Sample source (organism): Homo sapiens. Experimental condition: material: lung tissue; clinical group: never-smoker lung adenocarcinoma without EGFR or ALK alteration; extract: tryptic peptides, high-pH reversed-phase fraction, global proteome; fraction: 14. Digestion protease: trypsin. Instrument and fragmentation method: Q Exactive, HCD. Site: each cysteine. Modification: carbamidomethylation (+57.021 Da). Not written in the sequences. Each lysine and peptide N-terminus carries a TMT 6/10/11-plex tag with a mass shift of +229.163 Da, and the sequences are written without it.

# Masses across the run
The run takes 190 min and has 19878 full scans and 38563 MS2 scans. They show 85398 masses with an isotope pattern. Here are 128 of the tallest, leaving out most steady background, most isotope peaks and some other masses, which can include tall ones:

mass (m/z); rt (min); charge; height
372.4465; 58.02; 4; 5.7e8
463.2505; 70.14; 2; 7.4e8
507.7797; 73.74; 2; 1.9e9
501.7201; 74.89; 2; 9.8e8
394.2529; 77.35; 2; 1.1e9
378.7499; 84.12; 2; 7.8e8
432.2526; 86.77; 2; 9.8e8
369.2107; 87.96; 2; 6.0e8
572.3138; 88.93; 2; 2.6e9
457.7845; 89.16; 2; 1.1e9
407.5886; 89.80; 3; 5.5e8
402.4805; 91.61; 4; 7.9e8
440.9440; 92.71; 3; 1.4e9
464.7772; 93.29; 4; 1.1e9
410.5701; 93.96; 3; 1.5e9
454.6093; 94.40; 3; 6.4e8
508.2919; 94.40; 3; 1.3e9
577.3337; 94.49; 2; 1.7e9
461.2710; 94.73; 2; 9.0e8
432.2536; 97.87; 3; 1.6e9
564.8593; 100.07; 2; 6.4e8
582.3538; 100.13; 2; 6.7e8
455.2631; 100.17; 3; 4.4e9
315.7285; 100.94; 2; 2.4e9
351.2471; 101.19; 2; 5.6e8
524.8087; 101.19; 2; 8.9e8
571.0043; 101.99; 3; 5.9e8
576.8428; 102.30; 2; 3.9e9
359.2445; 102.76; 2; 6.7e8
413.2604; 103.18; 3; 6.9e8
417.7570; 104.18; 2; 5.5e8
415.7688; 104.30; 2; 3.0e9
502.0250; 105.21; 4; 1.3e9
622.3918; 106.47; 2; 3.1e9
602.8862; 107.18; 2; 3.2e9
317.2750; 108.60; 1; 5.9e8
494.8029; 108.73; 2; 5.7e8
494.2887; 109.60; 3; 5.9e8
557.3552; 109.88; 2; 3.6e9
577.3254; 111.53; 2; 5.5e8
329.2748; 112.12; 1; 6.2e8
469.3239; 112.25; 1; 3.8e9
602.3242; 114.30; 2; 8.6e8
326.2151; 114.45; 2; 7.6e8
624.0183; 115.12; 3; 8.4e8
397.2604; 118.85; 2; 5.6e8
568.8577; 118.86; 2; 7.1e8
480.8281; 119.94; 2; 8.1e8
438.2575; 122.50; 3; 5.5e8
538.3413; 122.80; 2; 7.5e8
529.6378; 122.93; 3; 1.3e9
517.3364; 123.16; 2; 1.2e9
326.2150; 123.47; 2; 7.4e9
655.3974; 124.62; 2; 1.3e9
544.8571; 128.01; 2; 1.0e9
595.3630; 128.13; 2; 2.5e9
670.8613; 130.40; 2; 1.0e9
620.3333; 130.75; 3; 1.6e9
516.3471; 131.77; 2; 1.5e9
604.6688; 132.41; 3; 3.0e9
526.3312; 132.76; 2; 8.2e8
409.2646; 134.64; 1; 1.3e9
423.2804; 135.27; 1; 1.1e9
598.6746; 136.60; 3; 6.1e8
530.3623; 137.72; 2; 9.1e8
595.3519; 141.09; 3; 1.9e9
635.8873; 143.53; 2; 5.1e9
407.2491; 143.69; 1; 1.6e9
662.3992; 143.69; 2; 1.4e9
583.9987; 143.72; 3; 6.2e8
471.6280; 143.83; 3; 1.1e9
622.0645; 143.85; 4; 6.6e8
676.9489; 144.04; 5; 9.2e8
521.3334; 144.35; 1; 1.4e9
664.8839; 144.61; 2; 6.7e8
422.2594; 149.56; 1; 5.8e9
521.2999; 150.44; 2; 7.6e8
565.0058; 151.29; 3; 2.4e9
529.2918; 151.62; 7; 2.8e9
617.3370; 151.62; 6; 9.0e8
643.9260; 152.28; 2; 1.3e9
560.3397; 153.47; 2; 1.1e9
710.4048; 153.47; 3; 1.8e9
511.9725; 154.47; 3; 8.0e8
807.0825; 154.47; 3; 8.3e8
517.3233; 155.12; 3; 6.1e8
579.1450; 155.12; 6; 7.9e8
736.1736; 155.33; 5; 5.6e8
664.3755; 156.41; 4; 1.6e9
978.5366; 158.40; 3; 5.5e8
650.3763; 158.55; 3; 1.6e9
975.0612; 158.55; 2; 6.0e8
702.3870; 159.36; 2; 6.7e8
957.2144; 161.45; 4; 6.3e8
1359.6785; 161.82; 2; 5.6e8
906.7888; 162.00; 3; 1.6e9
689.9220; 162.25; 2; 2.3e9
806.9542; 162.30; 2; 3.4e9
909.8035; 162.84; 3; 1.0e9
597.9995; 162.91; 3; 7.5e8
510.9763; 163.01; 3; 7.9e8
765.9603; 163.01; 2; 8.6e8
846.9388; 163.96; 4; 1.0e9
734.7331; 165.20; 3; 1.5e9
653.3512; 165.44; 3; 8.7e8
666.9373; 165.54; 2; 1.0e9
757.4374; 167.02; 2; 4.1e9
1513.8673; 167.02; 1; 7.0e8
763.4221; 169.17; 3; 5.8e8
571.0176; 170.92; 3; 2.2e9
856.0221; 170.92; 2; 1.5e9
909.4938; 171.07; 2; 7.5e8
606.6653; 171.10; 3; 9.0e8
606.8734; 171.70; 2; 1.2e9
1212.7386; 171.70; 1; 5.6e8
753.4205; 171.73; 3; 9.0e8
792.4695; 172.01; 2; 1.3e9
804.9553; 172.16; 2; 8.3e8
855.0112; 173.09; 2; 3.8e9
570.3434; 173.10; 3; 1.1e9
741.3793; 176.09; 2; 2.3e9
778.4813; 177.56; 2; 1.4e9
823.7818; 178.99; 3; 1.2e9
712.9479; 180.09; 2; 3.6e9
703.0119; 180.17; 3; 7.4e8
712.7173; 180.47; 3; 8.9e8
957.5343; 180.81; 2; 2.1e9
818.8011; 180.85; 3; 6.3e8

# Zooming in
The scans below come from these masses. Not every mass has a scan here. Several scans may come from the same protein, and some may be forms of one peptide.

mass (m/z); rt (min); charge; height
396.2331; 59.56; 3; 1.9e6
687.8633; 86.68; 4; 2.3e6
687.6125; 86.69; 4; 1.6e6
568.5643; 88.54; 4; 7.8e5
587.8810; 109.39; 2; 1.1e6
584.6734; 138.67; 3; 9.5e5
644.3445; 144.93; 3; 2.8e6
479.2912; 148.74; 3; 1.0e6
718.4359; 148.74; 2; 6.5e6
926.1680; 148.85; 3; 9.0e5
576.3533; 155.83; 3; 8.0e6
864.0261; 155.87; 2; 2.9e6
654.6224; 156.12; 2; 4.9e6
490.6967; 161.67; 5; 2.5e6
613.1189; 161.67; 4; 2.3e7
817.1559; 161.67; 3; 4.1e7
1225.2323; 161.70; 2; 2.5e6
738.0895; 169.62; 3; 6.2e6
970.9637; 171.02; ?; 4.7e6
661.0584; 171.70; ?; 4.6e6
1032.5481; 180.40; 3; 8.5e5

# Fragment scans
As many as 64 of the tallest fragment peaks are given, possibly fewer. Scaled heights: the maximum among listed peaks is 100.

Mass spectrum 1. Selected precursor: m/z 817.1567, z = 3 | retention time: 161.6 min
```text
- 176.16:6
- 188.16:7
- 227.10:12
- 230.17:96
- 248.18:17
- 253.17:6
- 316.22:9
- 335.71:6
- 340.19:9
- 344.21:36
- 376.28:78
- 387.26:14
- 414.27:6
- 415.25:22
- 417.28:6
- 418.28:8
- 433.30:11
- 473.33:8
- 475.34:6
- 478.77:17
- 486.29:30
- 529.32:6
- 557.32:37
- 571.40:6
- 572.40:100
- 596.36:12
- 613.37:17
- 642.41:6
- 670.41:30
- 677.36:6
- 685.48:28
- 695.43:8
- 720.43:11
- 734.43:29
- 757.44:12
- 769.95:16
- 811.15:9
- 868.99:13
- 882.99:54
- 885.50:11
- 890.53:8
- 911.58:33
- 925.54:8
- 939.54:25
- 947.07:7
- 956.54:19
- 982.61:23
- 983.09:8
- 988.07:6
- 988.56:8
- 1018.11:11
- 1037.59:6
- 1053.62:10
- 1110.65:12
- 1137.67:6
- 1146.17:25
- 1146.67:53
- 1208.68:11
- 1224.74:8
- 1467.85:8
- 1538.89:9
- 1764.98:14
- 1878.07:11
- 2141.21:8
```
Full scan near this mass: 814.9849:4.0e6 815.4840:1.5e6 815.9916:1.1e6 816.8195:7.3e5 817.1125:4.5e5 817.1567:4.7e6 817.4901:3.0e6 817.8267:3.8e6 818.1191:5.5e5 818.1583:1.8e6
Peptide call: NAAALSQALRLEAPELPVK (very strong, 99%)
From: Selenoprotein H (SELENOH, Q8IZQ5)
Marked peaks: {"y1": 376.28, "y2": 475.34, "y3": 572.40, "y4": 685.48, "y6": 911.58, "y7": 982.61, "y9": 1224.74, "y14(2+)": 890.53, "y15(2+)": 947.07, "y17(2+)": 1018.11, "y18(2+)": 1053.62, "b1": 344.21, "b2": 415.25, "b3": 486.29, "b4": 557.32, "b5": 670.41, "b6": 757.44, "b7": 885.50, "b8": 956.54, "b10(2+)": 613.37, "b12": 1467.85, "b12(2+)": 734.43, "b13": 1538.89, "b13(2+)": 769.95, "b15": 1764.98, "b15(2+)": 882.99, "b16": 1878.07, "b16(2+)": 939.54, "b17(2+)": 988.07, "b18(2+)": 1037.59, "b10-NH3": 1208.68, "a1": 316.22, "a2": 387.26, "p-H2O(3+)": 811.15, "int PE": 227.10, "int PEL": 340.19, "cleaved tag": 230.17}

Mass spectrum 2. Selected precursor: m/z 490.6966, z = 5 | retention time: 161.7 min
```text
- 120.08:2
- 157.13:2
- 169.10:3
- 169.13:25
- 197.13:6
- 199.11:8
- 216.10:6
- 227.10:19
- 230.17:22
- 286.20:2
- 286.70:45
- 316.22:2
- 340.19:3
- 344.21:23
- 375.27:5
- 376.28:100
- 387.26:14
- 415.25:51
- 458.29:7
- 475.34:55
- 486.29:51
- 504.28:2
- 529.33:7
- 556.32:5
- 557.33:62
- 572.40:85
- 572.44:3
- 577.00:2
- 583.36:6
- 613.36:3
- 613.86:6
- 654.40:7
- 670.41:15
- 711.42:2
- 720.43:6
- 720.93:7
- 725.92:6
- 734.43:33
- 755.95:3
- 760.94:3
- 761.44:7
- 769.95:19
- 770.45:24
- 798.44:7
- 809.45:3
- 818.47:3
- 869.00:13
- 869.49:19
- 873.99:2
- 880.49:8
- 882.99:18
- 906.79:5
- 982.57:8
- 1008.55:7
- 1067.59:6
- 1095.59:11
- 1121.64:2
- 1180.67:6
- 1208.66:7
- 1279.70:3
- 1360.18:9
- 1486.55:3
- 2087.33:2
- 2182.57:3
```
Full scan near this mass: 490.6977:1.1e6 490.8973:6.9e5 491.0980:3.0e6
The same neutral mass as scan 1, at another charge and at about the same time. Recurring here: scan 1's b5, b10(2+), b12(2+), b13(2+), b15(2+), y1, y2 and y3.
Peptide call: NAAALSQALRLEAPELPVK (very strong, 99%)
From: Selenoprotein H (SELENOH, Q8IZQ5)
Marked peaks: {"y1": 376.28, "y2": 475.34, "y3": 572.40, "y3(2+)": 286.70, "b1": 344.21, "b2": 415.25, "b3": 486.29, "b4": 557.33, "b5": 670.41, "b10(2+)": 613.36, "b12(2+)": 734.43, "b13(2+)": 769.95, "b14(2+)": 818.47, "b15(2+)": 882.99, "b12-NH3(2+)": 725.92, "b13-H2O(2+)": 760.94, "b13-NH3(2+)": 761.44, "b15-H2O(2+)": 873.99, "a1": 316.22, "a2": 387.26, "a3": 458.29, "a4": 529.33, "int AP": 169.10, "int PV-CO": 169.13, "int PV": 197.13, "int PE-CO": 199.11, "int SQ": 216.10, "int PE": 227.10, "int PEL": 340.19, "cleaved tag": 230.17, "b13(2+)+i": 770.45}

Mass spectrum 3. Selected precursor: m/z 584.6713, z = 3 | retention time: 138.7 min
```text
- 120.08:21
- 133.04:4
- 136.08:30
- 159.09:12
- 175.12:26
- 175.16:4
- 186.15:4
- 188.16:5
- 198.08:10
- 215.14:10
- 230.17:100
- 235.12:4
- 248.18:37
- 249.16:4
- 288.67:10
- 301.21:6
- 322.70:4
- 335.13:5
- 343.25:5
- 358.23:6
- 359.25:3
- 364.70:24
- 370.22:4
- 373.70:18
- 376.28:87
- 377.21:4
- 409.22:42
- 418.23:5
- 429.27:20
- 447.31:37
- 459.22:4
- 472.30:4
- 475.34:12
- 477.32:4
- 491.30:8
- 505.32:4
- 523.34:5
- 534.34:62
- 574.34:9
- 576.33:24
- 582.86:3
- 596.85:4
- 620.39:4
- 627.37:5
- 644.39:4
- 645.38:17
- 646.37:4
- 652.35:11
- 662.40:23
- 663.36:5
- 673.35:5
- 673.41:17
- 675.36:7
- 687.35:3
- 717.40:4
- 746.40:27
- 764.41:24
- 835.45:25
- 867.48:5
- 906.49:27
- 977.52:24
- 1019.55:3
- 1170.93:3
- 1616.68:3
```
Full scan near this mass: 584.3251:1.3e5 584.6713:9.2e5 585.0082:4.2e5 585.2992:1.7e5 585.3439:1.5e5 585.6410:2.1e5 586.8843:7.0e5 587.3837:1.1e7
Peptide call: QAFSTAAALQSAK (very strong, 99%)
From: TBC1 domain family member 4 (TBC1D4, O60343)
Marked peaks: {"y1": 376.28, "y2": 447.31, "y3": 534.34, "y4": 662.40, "b1": 358.23, "b2": 429.27, "b3": 576.33, "b4": 663.36, "b5": 764.41, "b6": 835.45, "b7": 906.49, "b8": 977.52, "y1-NH3": 359.25, "y4-H2O": 644.39, "y4-NH3": 645.38, "y4-H2O(2+)": 322.70, "b5-H2O": 746.40, "imm(F)": 120.08, "cleaved tag": 230.17}

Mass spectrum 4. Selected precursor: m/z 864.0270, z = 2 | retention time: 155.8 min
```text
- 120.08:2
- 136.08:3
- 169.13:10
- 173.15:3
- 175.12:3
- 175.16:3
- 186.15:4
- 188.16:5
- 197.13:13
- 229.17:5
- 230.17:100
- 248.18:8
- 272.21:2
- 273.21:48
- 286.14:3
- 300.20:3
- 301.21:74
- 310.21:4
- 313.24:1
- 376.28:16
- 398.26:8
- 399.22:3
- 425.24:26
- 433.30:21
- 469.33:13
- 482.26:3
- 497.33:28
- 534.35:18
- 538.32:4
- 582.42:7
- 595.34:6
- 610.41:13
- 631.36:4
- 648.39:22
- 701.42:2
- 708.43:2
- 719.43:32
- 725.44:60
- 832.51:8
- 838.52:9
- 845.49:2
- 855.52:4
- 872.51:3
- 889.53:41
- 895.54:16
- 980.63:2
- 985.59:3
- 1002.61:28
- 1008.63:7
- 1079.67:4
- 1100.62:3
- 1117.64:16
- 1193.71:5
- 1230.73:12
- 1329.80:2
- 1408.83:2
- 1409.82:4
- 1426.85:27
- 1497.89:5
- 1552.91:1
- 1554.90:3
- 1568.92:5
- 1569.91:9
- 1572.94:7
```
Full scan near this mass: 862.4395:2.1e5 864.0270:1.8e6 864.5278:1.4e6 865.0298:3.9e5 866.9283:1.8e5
Peptide call: APVIDIGIANTGK (very strong, 99%)
From: Transducin beta-like protein 2 (TBL2, Q9Y4P3)
Marked peaks: {"y1": 376.28, "y2": 433.30, "y3": 534.35, "y4": 648.39, "y5": 719.43, "y6": 832.51, "y7": 889.53, "y8": 1002.61, "y9": 1117.64, "y10": 1230.73, "y11": 1329.80, "y12": 1426.85, "b1": 301.21, "b2": 398.26, "b3": 497.33, "b4": 610.41, "b5": 725.44, "b6": 838.52, "b7": 895.54, "b8": 1008.63, "b9": 1079.67, "b10": 1193.71, "y4-NH3": 631.36, "y5-H2O": 701.42, "y7-NH3": 872.51, "y8-NH3": 985.59, "y9-NH3": 1100.62, "y12-H2O": 1408.83, "y12-NH3": 1409.82, "a1": 273.21, "a3": 469.33, "a4": 582.42, "p-NH3(2+)": 855.52, "int PV-CO": 169.13, "int PV": 197.13, "int DIG": 286.14, "int PVI": 310.21, "int IDIG": 399.22, "int PVID": 425.24, "int PVIDI": 538.32, "int PVIDIG": 595.34, "cleaved tag": 230.17}

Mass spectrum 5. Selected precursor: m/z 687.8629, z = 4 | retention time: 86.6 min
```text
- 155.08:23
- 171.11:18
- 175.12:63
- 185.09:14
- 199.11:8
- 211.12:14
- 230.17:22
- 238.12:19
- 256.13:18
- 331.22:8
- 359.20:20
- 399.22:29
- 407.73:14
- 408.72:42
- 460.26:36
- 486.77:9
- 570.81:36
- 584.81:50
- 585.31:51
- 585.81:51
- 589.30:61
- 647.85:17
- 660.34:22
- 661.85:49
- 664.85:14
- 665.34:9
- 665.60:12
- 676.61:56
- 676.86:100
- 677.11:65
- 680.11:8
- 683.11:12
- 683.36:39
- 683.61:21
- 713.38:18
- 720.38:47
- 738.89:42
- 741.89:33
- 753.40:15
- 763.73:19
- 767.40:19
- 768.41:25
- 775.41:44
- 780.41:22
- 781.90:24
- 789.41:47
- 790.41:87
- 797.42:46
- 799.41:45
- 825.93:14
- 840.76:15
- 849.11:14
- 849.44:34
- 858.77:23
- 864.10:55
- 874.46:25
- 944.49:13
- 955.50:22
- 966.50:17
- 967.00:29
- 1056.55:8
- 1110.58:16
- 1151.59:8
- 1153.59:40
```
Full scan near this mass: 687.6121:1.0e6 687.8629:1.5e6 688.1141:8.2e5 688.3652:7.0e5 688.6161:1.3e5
Peptide call: TEEARPSPAPGPGTPTGTPTRTPSR with an M+1 precursor (very strong, 99%)
From: TBC1 domain family member 10B (TBC1D10B, Q4KMP7)
Marked peaks: {"y1": 175.12, "y3": 359.20, "y7(2+)": 407.73, "y9(2+)": 486.77, "y11(2+)": 585.81, "y13(2+)": 664.85, "y14(2+)": 713.38, "y15(2+)": 741.89, "y16(2+)": 790.41, "y17(2+)": 825.93, "y18(2+)": 874.46, "y20(2+)": 966.50, "y22(3+)": 720.38, "b1": 331.22, "b2": 460.26, "b3": 589.30, "b4": 660.34, "b5(2+)": 408.72, "b9(2+)": 584.81, "b11(2+)": 661.85, "b13(2+)": 738.89, "b14(2+)": 789.41, "y7-NH3": 797.42, "y7-NH3(2+)": 399.22, "y9-NH3": 955.50, "y10-NH3": 1056.55, "y11-NH3": 1153.59, "y16-NH3(2+)": 781.90, "b5-NH3": 799.41, "b9-NH3": 1151.59, "b14-H2O(2+)": 780.41, "p-H2O(4+)": 683.11, "p-NH3(4+)": 683.36, "int PG": 155.08, "int TP-CO": 171.11, "int PS": 185.09, "int TP": 199.11, "int SPA-H2O": 238.12, "int SPA": 256.13, "cleaved tag": 230.17, "b9(2+)+i": 585.31, "p-NH3(4+)+i": 683.61, "y20(2+)+i": 967.00}

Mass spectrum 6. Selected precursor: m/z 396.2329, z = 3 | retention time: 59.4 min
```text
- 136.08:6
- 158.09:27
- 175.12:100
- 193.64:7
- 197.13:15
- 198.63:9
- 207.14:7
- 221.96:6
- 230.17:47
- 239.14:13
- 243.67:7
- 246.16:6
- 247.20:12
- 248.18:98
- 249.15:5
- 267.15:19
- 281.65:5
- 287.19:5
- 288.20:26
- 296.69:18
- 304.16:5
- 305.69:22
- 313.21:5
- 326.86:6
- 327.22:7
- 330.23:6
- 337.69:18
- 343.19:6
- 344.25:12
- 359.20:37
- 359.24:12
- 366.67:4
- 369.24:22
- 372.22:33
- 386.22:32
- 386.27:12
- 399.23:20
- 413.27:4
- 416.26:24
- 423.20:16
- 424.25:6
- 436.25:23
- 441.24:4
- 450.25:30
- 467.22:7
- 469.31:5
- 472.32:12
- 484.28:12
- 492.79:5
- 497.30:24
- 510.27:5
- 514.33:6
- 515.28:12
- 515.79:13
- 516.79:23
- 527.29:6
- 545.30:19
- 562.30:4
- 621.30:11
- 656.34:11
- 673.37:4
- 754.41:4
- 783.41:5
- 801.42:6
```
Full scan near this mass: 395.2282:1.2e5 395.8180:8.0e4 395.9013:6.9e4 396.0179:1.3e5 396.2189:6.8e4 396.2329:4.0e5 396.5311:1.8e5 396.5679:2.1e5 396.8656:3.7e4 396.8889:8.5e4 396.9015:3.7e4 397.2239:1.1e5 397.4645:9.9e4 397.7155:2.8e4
Peptide call: RQQEQLR (very strong, 99%)
From: Scaffold attachment factor B2 (SAFB2, Q14151)
Marked peaks: {"y1": 175.12, "y2": 288.20, "y3": 416.26, "y4": 545.30, "y5": 673.37, "y6": 801.42, "b1": 386.27, "b1(2+)": 193.64, "b2": 514.33, "b4(2+)": 386.22, "b5(2+)": 450.25, "y1-NH3": 158.09, "y3-NH3": 399.23, "y4-H2O": 527.29, "y5-NH3": 656.34, "y6-H2O": 783.41, "b2-NH3": 497.30, "b4-NH3": 754.41, "b5-H2O(2+)": 441.24, "cleaved tag": 230.17}

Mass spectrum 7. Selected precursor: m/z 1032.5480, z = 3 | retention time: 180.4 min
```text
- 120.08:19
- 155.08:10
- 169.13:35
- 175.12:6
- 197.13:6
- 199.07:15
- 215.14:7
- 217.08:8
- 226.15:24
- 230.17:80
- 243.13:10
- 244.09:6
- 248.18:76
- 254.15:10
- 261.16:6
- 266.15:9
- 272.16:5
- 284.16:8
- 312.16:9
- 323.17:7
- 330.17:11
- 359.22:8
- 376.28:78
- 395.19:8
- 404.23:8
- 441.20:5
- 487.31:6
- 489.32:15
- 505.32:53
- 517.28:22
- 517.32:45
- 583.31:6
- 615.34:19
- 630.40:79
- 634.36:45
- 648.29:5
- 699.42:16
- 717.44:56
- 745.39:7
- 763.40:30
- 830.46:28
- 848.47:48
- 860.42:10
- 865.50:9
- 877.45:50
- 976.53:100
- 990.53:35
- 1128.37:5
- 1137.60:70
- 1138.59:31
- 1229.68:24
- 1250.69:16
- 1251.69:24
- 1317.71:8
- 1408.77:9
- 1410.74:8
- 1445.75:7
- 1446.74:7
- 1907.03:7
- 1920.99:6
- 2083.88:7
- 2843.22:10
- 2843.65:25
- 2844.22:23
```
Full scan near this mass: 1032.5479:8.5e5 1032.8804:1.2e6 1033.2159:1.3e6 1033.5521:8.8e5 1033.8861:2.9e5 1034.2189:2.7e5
Peptide call: SSLISMQGPVSELESAIFLNEEEK (very strong, 99%)
From: SH3 domain and tetratricopeptide repeat-containing protein 1 (SH3TC1, Q8TE82)
Marked peaks: {"y1": 376.28, "y2": 505.32, "y3": 634.36, "y4": 763.40, "y5": 877.45, "y6": 990.53, "y7": 1137.60, "y8": 1250.69, "b2": 404.23, "b3": 517.32, "b4": 630.40, "b5": 717.44, "b6": 848.47, "b7": 976.53, "b10": 1229.68, "b12": 1445.75, "y2-H2O": 487.31, "y4-H2O": 745.39, "y5-NH3": 860.42, "b5-H2O": 699.42, "b6-H2O": 830.46, "a3": 489.32, "int GP": 155.08, "int PV-CO": 169.13, "int PV": 197.13, "int SE-H2O": 199.07, "int EL-CO": 215.14, "int SE": 217.08, "int EL": 243.13, "int NE": 244.09, "int GPV": 254.15, "int IF": 261.16, "int PVS-H2O": 266.15, "int SAI": 272.16, "int PVS": 284.16, "int SEL-H2O": 312.16, "int SEL": 330.17, "imm(F)": 120.08, "cleaved tag": 230.17, "y8+i": 1251.69, "b12+i": 1446.74}

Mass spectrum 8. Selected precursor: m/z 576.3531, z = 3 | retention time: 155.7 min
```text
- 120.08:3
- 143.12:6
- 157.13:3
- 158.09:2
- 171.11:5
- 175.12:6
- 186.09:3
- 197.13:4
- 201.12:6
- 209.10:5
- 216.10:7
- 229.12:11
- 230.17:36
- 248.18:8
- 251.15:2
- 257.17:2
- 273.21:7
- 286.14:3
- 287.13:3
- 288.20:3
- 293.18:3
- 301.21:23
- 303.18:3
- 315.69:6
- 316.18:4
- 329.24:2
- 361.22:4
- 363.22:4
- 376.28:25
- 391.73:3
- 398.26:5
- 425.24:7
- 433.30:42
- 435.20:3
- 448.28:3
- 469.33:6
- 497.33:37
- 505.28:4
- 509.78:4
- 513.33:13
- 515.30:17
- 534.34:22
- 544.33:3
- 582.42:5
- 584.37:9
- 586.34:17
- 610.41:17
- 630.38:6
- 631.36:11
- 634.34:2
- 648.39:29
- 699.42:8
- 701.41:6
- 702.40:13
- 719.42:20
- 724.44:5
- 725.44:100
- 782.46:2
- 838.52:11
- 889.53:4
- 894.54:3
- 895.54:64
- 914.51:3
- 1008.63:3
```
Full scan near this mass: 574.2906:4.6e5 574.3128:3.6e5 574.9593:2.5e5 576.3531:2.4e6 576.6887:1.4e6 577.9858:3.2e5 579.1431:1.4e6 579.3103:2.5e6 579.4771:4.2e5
The same neutral mass as scan 4, in a different charge state and at about the same time. Shared peaks include scan 4's b7, b8, y1, y2, y3, y4, y5 and y7.
Peptide call: APVIDIGIANTGK (very strong, 99%)
From: Transducin beta-like protein 2 (TBL2, Q9Y4P3)
Marked peaks: {"y1": 376.28, "y2": 433.30, "y3": 534.34, "y4": 648.39, "y5": 719.42, "y7": 889.53, "b1": 301.21, "b2": 398.26, "b3": 497.33, "b4": 610.41, "b5": 725.44, "b6": 838.52, "b7": 895.54, "b8": 1008.63, "y4-H2O": 630.38, "y4-NH3": 631.36, "y4-H2O(2+)": 315.69, "y4-NH3(2+)": 316.18, "y5-H2O": 701.41, "y5-NH3": 702.40, "a1": 273.21, "a3": 469.33, "a4": 582.42, "int IG-CO": 143.12, "int AN-CO": 158.09, "int IG": 171.11, "int AN": 186.09, "int PV": 197.13, "int ID-CO": 201.12, "int NT": 216.10, "int ID": 229.12, "int DIG": 286.14, "int ANT": 287.13, "int PVID": 425.24, "cleaved tag": 230.17}

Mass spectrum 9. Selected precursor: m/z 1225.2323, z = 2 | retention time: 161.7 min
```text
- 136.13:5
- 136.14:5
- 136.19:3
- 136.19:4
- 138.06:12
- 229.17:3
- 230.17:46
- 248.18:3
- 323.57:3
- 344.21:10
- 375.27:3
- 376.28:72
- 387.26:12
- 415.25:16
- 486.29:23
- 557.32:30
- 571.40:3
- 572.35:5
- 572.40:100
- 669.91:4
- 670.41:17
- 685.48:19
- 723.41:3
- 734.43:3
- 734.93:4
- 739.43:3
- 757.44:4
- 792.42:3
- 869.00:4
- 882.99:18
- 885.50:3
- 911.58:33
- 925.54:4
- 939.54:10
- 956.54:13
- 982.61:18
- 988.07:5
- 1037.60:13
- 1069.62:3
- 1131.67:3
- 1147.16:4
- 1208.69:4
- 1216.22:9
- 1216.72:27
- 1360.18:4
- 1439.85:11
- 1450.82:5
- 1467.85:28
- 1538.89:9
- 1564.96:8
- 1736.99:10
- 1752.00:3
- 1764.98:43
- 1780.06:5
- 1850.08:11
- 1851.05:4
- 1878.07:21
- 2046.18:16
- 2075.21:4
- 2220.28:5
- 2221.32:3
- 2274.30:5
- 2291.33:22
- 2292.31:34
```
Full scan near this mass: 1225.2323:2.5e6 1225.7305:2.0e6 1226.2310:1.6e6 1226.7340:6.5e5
The same neutral mass as scan 1, at another charge and at about the same time. Recurring here: that scan's b16(2+), b17(2+), b18(2+), y1, y3, y4, y6 and y7.
Peptide call: NAAALSQALRLEAPELPVK (very strong, 99%)
From: Selenoprotein H (SELENOH, Q8IZQ5)
Marked peaks: {"y1": 376.28, "y3": 572.40, "y4": 685.48, "y6": 911.58, "y7": 982.61, "y12": 1564.96, "y14": 1780.06, "b1": 344.21, "b2": 415.25, "b3": 486.29, "b4": 557.32, "b5": 670.41, "b6": 757.44, "b7": 885.50, "b8": 956.54, "b9": 1069.62, "b11(2+)": 669.91, "b12": 1467.85, "b12(2+)": 734.43, "b13": 1538.89, "b15": 1764.98, "b15(2+)": 882.99, "b16": 1878.07, "b16(2+)": 939.54, "b17(2+)": 988.07, "b18(2+)": 1037.60, "b6-H2O": 739.43, "b10-NH3": 1208.69, "b12-NH3": 1450.82, "a2": 387.26, "a12": 1439.85, "a15": 1736.99, "a16": 1850.08, "p-H2O(2+)": 1216.22, "p-NH3(2+)": 1216.72, "cleaved tag": 230.17, "b12(2+)+i": 734.93}

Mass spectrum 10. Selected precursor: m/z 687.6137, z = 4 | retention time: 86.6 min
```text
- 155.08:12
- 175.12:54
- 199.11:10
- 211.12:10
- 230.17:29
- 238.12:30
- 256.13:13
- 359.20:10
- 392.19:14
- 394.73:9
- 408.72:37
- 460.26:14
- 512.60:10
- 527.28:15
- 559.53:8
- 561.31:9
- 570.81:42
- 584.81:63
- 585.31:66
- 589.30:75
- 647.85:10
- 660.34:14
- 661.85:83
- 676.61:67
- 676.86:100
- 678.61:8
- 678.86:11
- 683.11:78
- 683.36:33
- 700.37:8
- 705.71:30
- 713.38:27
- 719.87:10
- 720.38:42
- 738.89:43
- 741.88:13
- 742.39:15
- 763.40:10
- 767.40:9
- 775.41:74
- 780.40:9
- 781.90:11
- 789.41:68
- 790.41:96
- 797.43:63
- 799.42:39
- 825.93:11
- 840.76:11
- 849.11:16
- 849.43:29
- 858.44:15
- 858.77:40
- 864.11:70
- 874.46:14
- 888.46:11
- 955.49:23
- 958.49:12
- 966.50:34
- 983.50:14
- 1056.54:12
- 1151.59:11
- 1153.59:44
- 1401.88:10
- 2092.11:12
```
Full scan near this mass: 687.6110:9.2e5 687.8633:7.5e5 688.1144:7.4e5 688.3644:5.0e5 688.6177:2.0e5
Peptide call: TEEARPSPAPGPGTPTGTPTRTPSR (very strong, 99%)
From: TBC1 domain family member 10B (TBC1D10B, Q4KMP7)
Marked peaks: {"y1": 175.12, "y3": 359.20, "y14(2+)": 713.38, "y15(2+)": 741.88, "y16(2+)": 790.41, "y16(3+)": 527.28, "y17(2+)": 825.93, "y18(2+)": 874.46, "y20(2+)": 966.50, "y22(3+)": 720.38, "b2": 460.26, "b3": 589.30, "b4": 660.34, "b5(2+)": 408.72, "b9(2+)": 584.81, "b11(2+)": 661.85, "b13(2+)": 738.89, "b14(2+)": 789.41, "b16(2+)": 888.46, "b21(3+)": 763.40, "b24(3+)": 858.44, "y6-NH3": 700.37, "y7-NH3": 797.43, "y9-NH3": 955.49, "y10-NH3": 1056.54, "y11-NH3": 1153.59, "y16-NH3(2+)": 781.90, "b5-NH3": 799.42, "b7-NH3": 983.50, "b9-NH3": 1151.59, "b14-H2O(2+)": 780.40, "b18-H2O(2+)": 958.49, "a3": 561.31, "p-H2O(4+)": 683.11, "p-NH3(4+)": 683.36, "int PG": 155.08, "int TP": 199.11, "int SPA-H2O": 238.12, "int SPA": 256.13, "cleaved tag": 230.17, "b9(2+)+i": 585.31, "y15(2+)+i": 742.39, "b24(3+)+i": 858.77}

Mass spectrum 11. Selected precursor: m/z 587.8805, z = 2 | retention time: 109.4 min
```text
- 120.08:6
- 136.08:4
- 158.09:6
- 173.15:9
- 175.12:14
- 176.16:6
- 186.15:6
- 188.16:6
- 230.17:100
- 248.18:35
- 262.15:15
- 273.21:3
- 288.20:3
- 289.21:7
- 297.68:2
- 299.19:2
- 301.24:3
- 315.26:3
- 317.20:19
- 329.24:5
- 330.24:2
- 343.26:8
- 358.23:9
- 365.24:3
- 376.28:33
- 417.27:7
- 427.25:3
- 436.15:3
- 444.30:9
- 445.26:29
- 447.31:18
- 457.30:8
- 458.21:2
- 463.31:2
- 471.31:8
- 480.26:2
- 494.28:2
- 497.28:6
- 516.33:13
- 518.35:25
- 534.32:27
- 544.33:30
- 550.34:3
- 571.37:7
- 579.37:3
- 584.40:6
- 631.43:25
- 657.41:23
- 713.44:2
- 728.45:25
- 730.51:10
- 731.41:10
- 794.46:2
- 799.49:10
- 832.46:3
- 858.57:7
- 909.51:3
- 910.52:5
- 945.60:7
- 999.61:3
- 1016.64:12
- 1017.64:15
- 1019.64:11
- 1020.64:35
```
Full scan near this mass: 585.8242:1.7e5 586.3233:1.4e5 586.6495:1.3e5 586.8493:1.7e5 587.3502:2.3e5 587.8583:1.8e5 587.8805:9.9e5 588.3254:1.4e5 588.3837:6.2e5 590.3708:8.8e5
Peptide call: SQVLAAK (very strong, 99%)
From: Tumor protein D52 (TPD52, P55327)
Marked peaks: {"y1": 376.28, "y2": 447.31, "y3": 518.35, "y4": 631.43, "y5": 730.51, "y6": 858.57, "b1": 317.20, "b2": 445.26, "b3": 544.33, "b4": 657.41, "b5": 728.45, "b6": 799.49, "b2-H2O": 427.25, "a1": 289.21, "a2": 417.27, "a3": 516.33, "p-NH3(2+)": 579.37, "cleaved tag": 230.17}

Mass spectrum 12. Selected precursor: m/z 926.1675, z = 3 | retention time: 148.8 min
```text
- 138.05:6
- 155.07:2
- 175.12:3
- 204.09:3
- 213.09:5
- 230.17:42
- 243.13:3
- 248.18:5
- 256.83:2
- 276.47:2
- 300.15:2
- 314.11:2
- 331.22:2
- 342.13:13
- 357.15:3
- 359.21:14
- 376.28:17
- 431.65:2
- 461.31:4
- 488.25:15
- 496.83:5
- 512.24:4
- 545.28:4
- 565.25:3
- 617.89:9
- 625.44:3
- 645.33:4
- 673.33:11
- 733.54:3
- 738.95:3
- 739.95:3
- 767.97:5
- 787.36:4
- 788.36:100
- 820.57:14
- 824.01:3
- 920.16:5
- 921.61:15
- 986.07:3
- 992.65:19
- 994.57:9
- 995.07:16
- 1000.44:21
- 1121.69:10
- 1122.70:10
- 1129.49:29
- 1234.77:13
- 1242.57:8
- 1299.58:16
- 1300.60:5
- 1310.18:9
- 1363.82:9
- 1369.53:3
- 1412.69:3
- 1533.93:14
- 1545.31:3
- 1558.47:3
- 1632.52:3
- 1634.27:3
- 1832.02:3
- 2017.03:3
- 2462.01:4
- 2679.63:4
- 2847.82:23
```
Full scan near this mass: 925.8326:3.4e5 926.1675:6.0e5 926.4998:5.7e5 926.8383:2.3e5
Peptide call: EEGQDPDEIGIELEATSKK with an M+1 precursor (very strong, 99%)
From: Scaffold attachment factor B2 (SAFB2, Q14151)
Marked peaks: {"y1": 376.28, "y2": 733.54, "y3": 820.57, "y4": 921.61, "y4(2+)": 461.31, "y5": 992.65, "y5(2+)": 496.83, "y6": 1121.69, "y7": 1234.77, "y7(2+)": 617.89, "y8": 1363.82, "y9(2+)": 738.95, "y10": 1533.93, "y11(2+)": 824.01, "y14(2+)": 994.57, "b1": 359.21, "b2": 488.25, "b3": 545.28, "b4": 673.33, "b5": 788.36, "b7": 1000.44, "b8": 1129.49, "b9": 1242.57, "a1": 331.22, "p-NH3(3+)": 920.16, "int DP": 213.09, "int EI": 243.13, "int EIG": 300.15, "int PDE": 342.13, "int PDEIG": 512.24, "cleaved tag": 230.17, "y14(2+)+i": 995.07, "y6+i": 1122.70}

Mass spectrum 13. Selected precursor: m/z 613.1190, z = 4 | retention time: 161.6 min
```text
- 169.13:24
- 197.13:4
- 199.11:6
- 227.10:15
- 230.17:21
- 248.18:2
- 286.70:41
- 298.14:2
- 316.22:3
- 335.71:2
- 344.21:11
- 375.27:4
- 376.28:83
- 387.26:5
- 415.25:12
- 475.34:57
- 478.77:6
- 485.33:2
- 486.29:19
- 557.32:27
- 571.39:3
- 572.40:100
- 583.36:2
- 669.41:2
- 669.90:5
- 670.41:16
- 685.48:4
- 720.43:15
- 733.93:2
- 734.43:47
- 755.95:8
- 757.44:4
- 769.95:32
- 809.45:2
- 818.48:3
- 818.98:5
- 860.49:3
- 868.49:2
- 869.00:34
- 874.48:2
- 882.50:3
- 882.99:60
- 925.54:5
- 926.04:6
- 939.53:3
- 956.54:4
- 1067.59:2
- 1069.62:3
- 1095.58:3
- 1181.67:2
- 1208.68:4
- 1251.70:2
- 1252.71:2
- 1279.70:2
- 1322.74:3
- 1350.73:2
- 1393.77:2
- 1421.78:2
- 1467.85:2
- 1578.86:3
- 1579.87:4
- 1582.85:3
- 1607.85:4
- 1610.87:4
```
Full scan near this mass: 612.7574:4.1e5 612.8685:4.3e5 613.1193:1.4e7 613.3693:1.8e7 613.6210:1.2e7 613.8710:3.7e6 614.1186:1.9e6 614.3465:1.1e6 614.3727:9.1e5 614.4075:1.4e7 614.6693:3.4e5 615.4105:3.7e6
Same neutral mass as scan 2, at another charge and at about the same time. Recurring here: that scan's b12(2+), b13(2+), b14(2+), b15(2+), y1, y2, y3 and y3(2+).
Peptide call: NAAALSQALRLEAPELPVK (very strong, 99%)
From: Selenoprotein H (SELENOH, Q8IZQ5)
Marked peaks: {"y1": 376.28, "y2": 475.34, "y3": 572.40, "y3(2+)": 286.70, "y4": 685.48, "b1": 344.21, "b2": 415.25, "b3": 486.29, "b4": 557.32, "b5": 670.41, "b6": 757.44, "b8": 956.54, "b9": 1069.62, "b11(2+)": 669.90, "b12": 1467.85, "b12(2+)": 734.43, "b13(2+)": 769.95, "b14(2+)": 818.48, "b15(2+)": 882.99, "b16(2+)": 939.53, "b15-NH3(2+)": 874.48, "a1": 316.22, "a2": 387.26, "int PV-CO": 169.13, "int PV": 197.13, "int PE-CO": 199.11, "int PE": 227.10, "int EAP": 298.14, "cleaved tag": 230.17, "b14(2+)+i": 818.98}

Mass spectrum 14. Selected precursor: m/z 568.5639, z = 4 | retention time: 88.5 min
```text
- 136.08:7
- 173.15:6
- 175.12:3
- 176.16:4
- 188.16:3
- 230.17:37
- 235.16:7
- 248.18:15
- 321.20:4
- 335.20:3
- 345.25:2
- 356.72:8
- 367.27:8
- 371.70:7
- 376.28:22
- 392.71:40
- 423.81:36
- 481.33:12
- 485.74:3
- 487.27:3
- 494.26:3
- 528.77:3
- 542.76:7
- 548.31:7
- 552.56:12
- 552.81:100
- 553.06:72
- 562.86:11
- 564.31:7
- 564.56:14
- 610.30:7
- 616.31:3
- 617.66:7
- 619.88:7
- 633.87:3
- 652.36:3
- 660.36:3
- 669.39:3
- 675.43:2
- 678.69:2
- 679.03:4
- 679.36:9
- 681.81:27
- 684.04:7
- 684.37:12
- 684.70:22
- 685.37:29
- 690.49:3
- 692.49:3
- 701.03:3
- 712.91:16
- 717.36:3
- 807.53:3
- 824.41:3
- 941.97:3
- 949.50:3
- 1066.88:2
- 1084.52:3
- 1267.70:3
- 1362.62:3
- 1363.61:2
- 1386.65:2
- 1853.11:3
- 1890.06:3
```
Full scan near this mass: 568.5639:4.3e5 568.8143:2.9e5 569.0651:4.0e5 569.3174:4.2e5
Peptide call: none found

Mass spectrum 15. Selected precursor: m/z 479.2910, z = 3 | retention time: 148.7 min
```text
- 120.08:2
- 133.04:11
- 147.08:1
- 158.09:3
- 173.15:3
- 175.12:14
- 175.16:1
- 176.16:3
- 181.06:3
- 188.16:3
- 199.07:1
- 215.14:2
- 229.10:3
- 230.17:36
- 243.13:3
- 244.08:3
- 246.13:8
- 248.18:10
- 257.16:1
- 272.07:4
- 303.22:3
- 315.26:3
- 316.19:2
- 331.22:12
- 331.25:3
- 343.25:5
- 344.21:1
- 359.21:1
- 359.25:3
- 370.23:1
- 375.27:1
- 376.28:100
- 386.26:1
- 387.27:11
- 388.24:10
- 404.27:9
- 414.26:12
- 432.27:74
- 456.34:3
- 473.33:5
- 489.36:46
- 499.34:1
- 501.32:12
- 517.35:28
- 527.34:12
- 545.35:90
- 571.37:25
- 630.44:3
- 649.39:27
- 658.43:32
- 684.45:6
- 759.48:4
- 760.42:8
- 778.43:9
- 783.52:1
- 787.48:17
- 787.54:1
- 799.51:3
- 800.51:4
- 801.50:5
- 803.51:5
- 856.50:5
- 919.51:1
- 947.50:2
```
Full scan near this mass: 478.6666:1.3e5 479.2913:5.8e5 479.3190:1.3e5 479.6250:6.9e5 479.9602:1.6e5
Peptide call: TTIIECLK (very strong, 99%)
From: DNA repair protein RAD50 (RAD50, Q92878)
Marked peaks: {"y1": 376.28, "y2": 489.36, "y3": 649.39, "y4": 778.43, "b1": 331.22, "b2": 432.27, "b3": 545.35, "b4": 658.43, "b5": 787.48, "b6": 947.50, "y1-NH3": 359.25, "y4-H2O": 760.42, "b2-H2O": 414.26, "b3-H2O": 527.34, "a1": 303.22, "a2": 404.27, "a3": 517.35, "a4": 630.44, "a5": 759.48, "a6": 919.51, "int TI": 215.14, "int IE": 243.13, "imm(C(cam))": 133.04, "cleaved tag": 230.17}

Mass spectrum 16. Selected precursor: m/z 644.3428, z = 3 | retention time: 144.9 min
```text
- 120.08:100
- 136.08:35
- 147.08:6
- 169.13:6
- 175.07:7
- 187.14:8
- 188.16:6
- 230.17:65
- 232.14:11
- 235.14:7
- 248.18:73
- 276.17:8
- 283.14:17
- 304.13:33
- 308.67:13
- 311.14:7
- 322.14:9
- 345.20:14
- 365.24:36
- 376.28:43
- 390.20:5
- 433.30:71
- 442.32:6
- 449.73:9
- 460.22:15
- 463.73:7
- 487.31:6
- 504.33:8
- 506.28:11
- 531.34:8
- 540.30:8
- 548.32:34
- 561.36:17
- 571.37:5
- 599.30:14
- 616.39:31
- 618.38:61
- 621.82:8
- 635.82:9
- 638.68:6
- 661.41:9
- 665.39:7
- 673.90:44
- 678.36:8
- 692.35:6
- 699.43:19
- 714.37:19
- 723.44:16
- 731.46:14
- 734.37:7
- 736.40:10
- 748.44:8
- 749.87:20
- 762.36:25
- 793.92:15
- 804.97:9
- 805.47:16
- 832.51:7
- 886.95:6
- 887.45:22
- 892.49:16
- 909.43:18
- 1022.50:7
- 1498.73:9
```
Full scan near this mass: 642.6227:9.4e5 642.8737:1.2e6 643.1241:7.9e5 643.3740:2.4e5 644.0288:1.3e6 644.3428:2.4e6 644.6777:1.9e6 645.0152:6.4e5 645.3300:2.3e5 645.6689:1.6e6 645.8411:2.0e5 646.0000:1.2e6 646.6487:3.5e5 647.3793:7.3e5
Peptide call: DDRYFLSGSLDGK (strong, 90%)
From: WD repeat-containing protein 44 (WDR44, Q5JSH3)
Marked peaks: {"y1": 376.28, "y2": 433.30, "y3": 548.32, "y4": 661.41, "y5": 748.44, "y7": 892.49, "y11(2+)": 736.40, "y12(2+)": 793.92, "b1": 345.20, "b2": 460.22, "b3(2+)": 308.67, "b4(2+)": 390.20, "b5(2+)": 463.73, "b9(2+)": 635.82, "b11": 1498.73, "b11(2+)": 749.87, "b3-NH3": 599.30, "b4-NH3": 762.36, "b5-NH3": 909.43, "p-NH3(3+)": 638.68, "int YF-CO": 283.14, "int YF": 311.14, "imm(F)": 120.08, "imm(Y)": 136.08, "cleaved tag": 230.17}

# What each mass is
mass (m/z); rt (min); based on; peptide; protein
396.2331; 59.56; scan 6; RQQEQLR; SAFB2
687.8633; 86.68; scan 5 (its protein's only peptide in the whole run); TEEARPSPAPGPGTPTGTPTRTPSR with an M+1 precursor; TBC1D10B (rests on one peptide)
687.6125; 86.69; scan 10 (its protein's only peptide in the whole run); TEEARPSPAPGPGTPTGTPTRTPSR; TBC1D10B (rests on one peptide)
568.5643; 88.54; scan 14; no label; -
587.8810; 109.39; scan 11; SQVLAAK; TPD52
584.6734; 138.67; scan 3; QAFSTAAALQSAK; TBC1D4
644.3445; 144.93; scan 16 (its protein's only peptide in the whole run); DDRYFLSGSLDGK; WDR44 (rests on one peptide)
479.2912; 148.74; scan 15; TTIIECLK; RAD50
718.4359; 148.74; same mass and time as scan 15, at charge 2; TTIIECLK; RAD50
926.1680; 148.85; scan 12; EEGQDPDEIGIELEATSKK with an M+1 precursor; SAFB2
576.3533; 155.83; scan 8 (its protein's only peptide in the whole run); APVIDIGIANTGK; TBL2 (rests on one peptide)
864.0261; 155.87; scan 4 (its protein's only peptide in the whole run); APVIDIGIANTGK; TBL2 (rests on one peptide)
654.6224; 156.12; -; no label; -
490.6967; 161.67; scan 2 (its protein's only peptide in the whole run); NAAALSQALRLEAPELPVK; SELENOH (rests on one peptide)
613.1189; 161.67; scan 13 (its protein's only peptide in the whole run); NAAALSQALRLEAPELPVK; SELENOH (rests on one peptide)
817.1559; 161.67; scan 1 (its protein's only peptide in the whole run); NAAALSQALRLEAPELPVK; SELENOH (rests on one peptide)
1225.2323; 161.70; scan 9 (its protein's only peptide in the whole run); NAAALSQALRLEAPELPVK; SELENOH (rests on one peptide)
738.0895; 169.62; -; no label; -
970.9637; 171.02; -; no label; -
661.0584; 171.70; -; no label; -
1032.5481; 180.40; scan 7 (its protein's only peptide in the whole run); SSLISMQGPVSELESAIFLNEEEK; SH3TC1 (rests on one peptide)

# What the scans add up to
- Scans 6 and 12: 2 peptides of Scaffold attachment factor B2 (SAFB2, Q14151). These scans cover residues 66-84 and 714-720 of its 953 residues.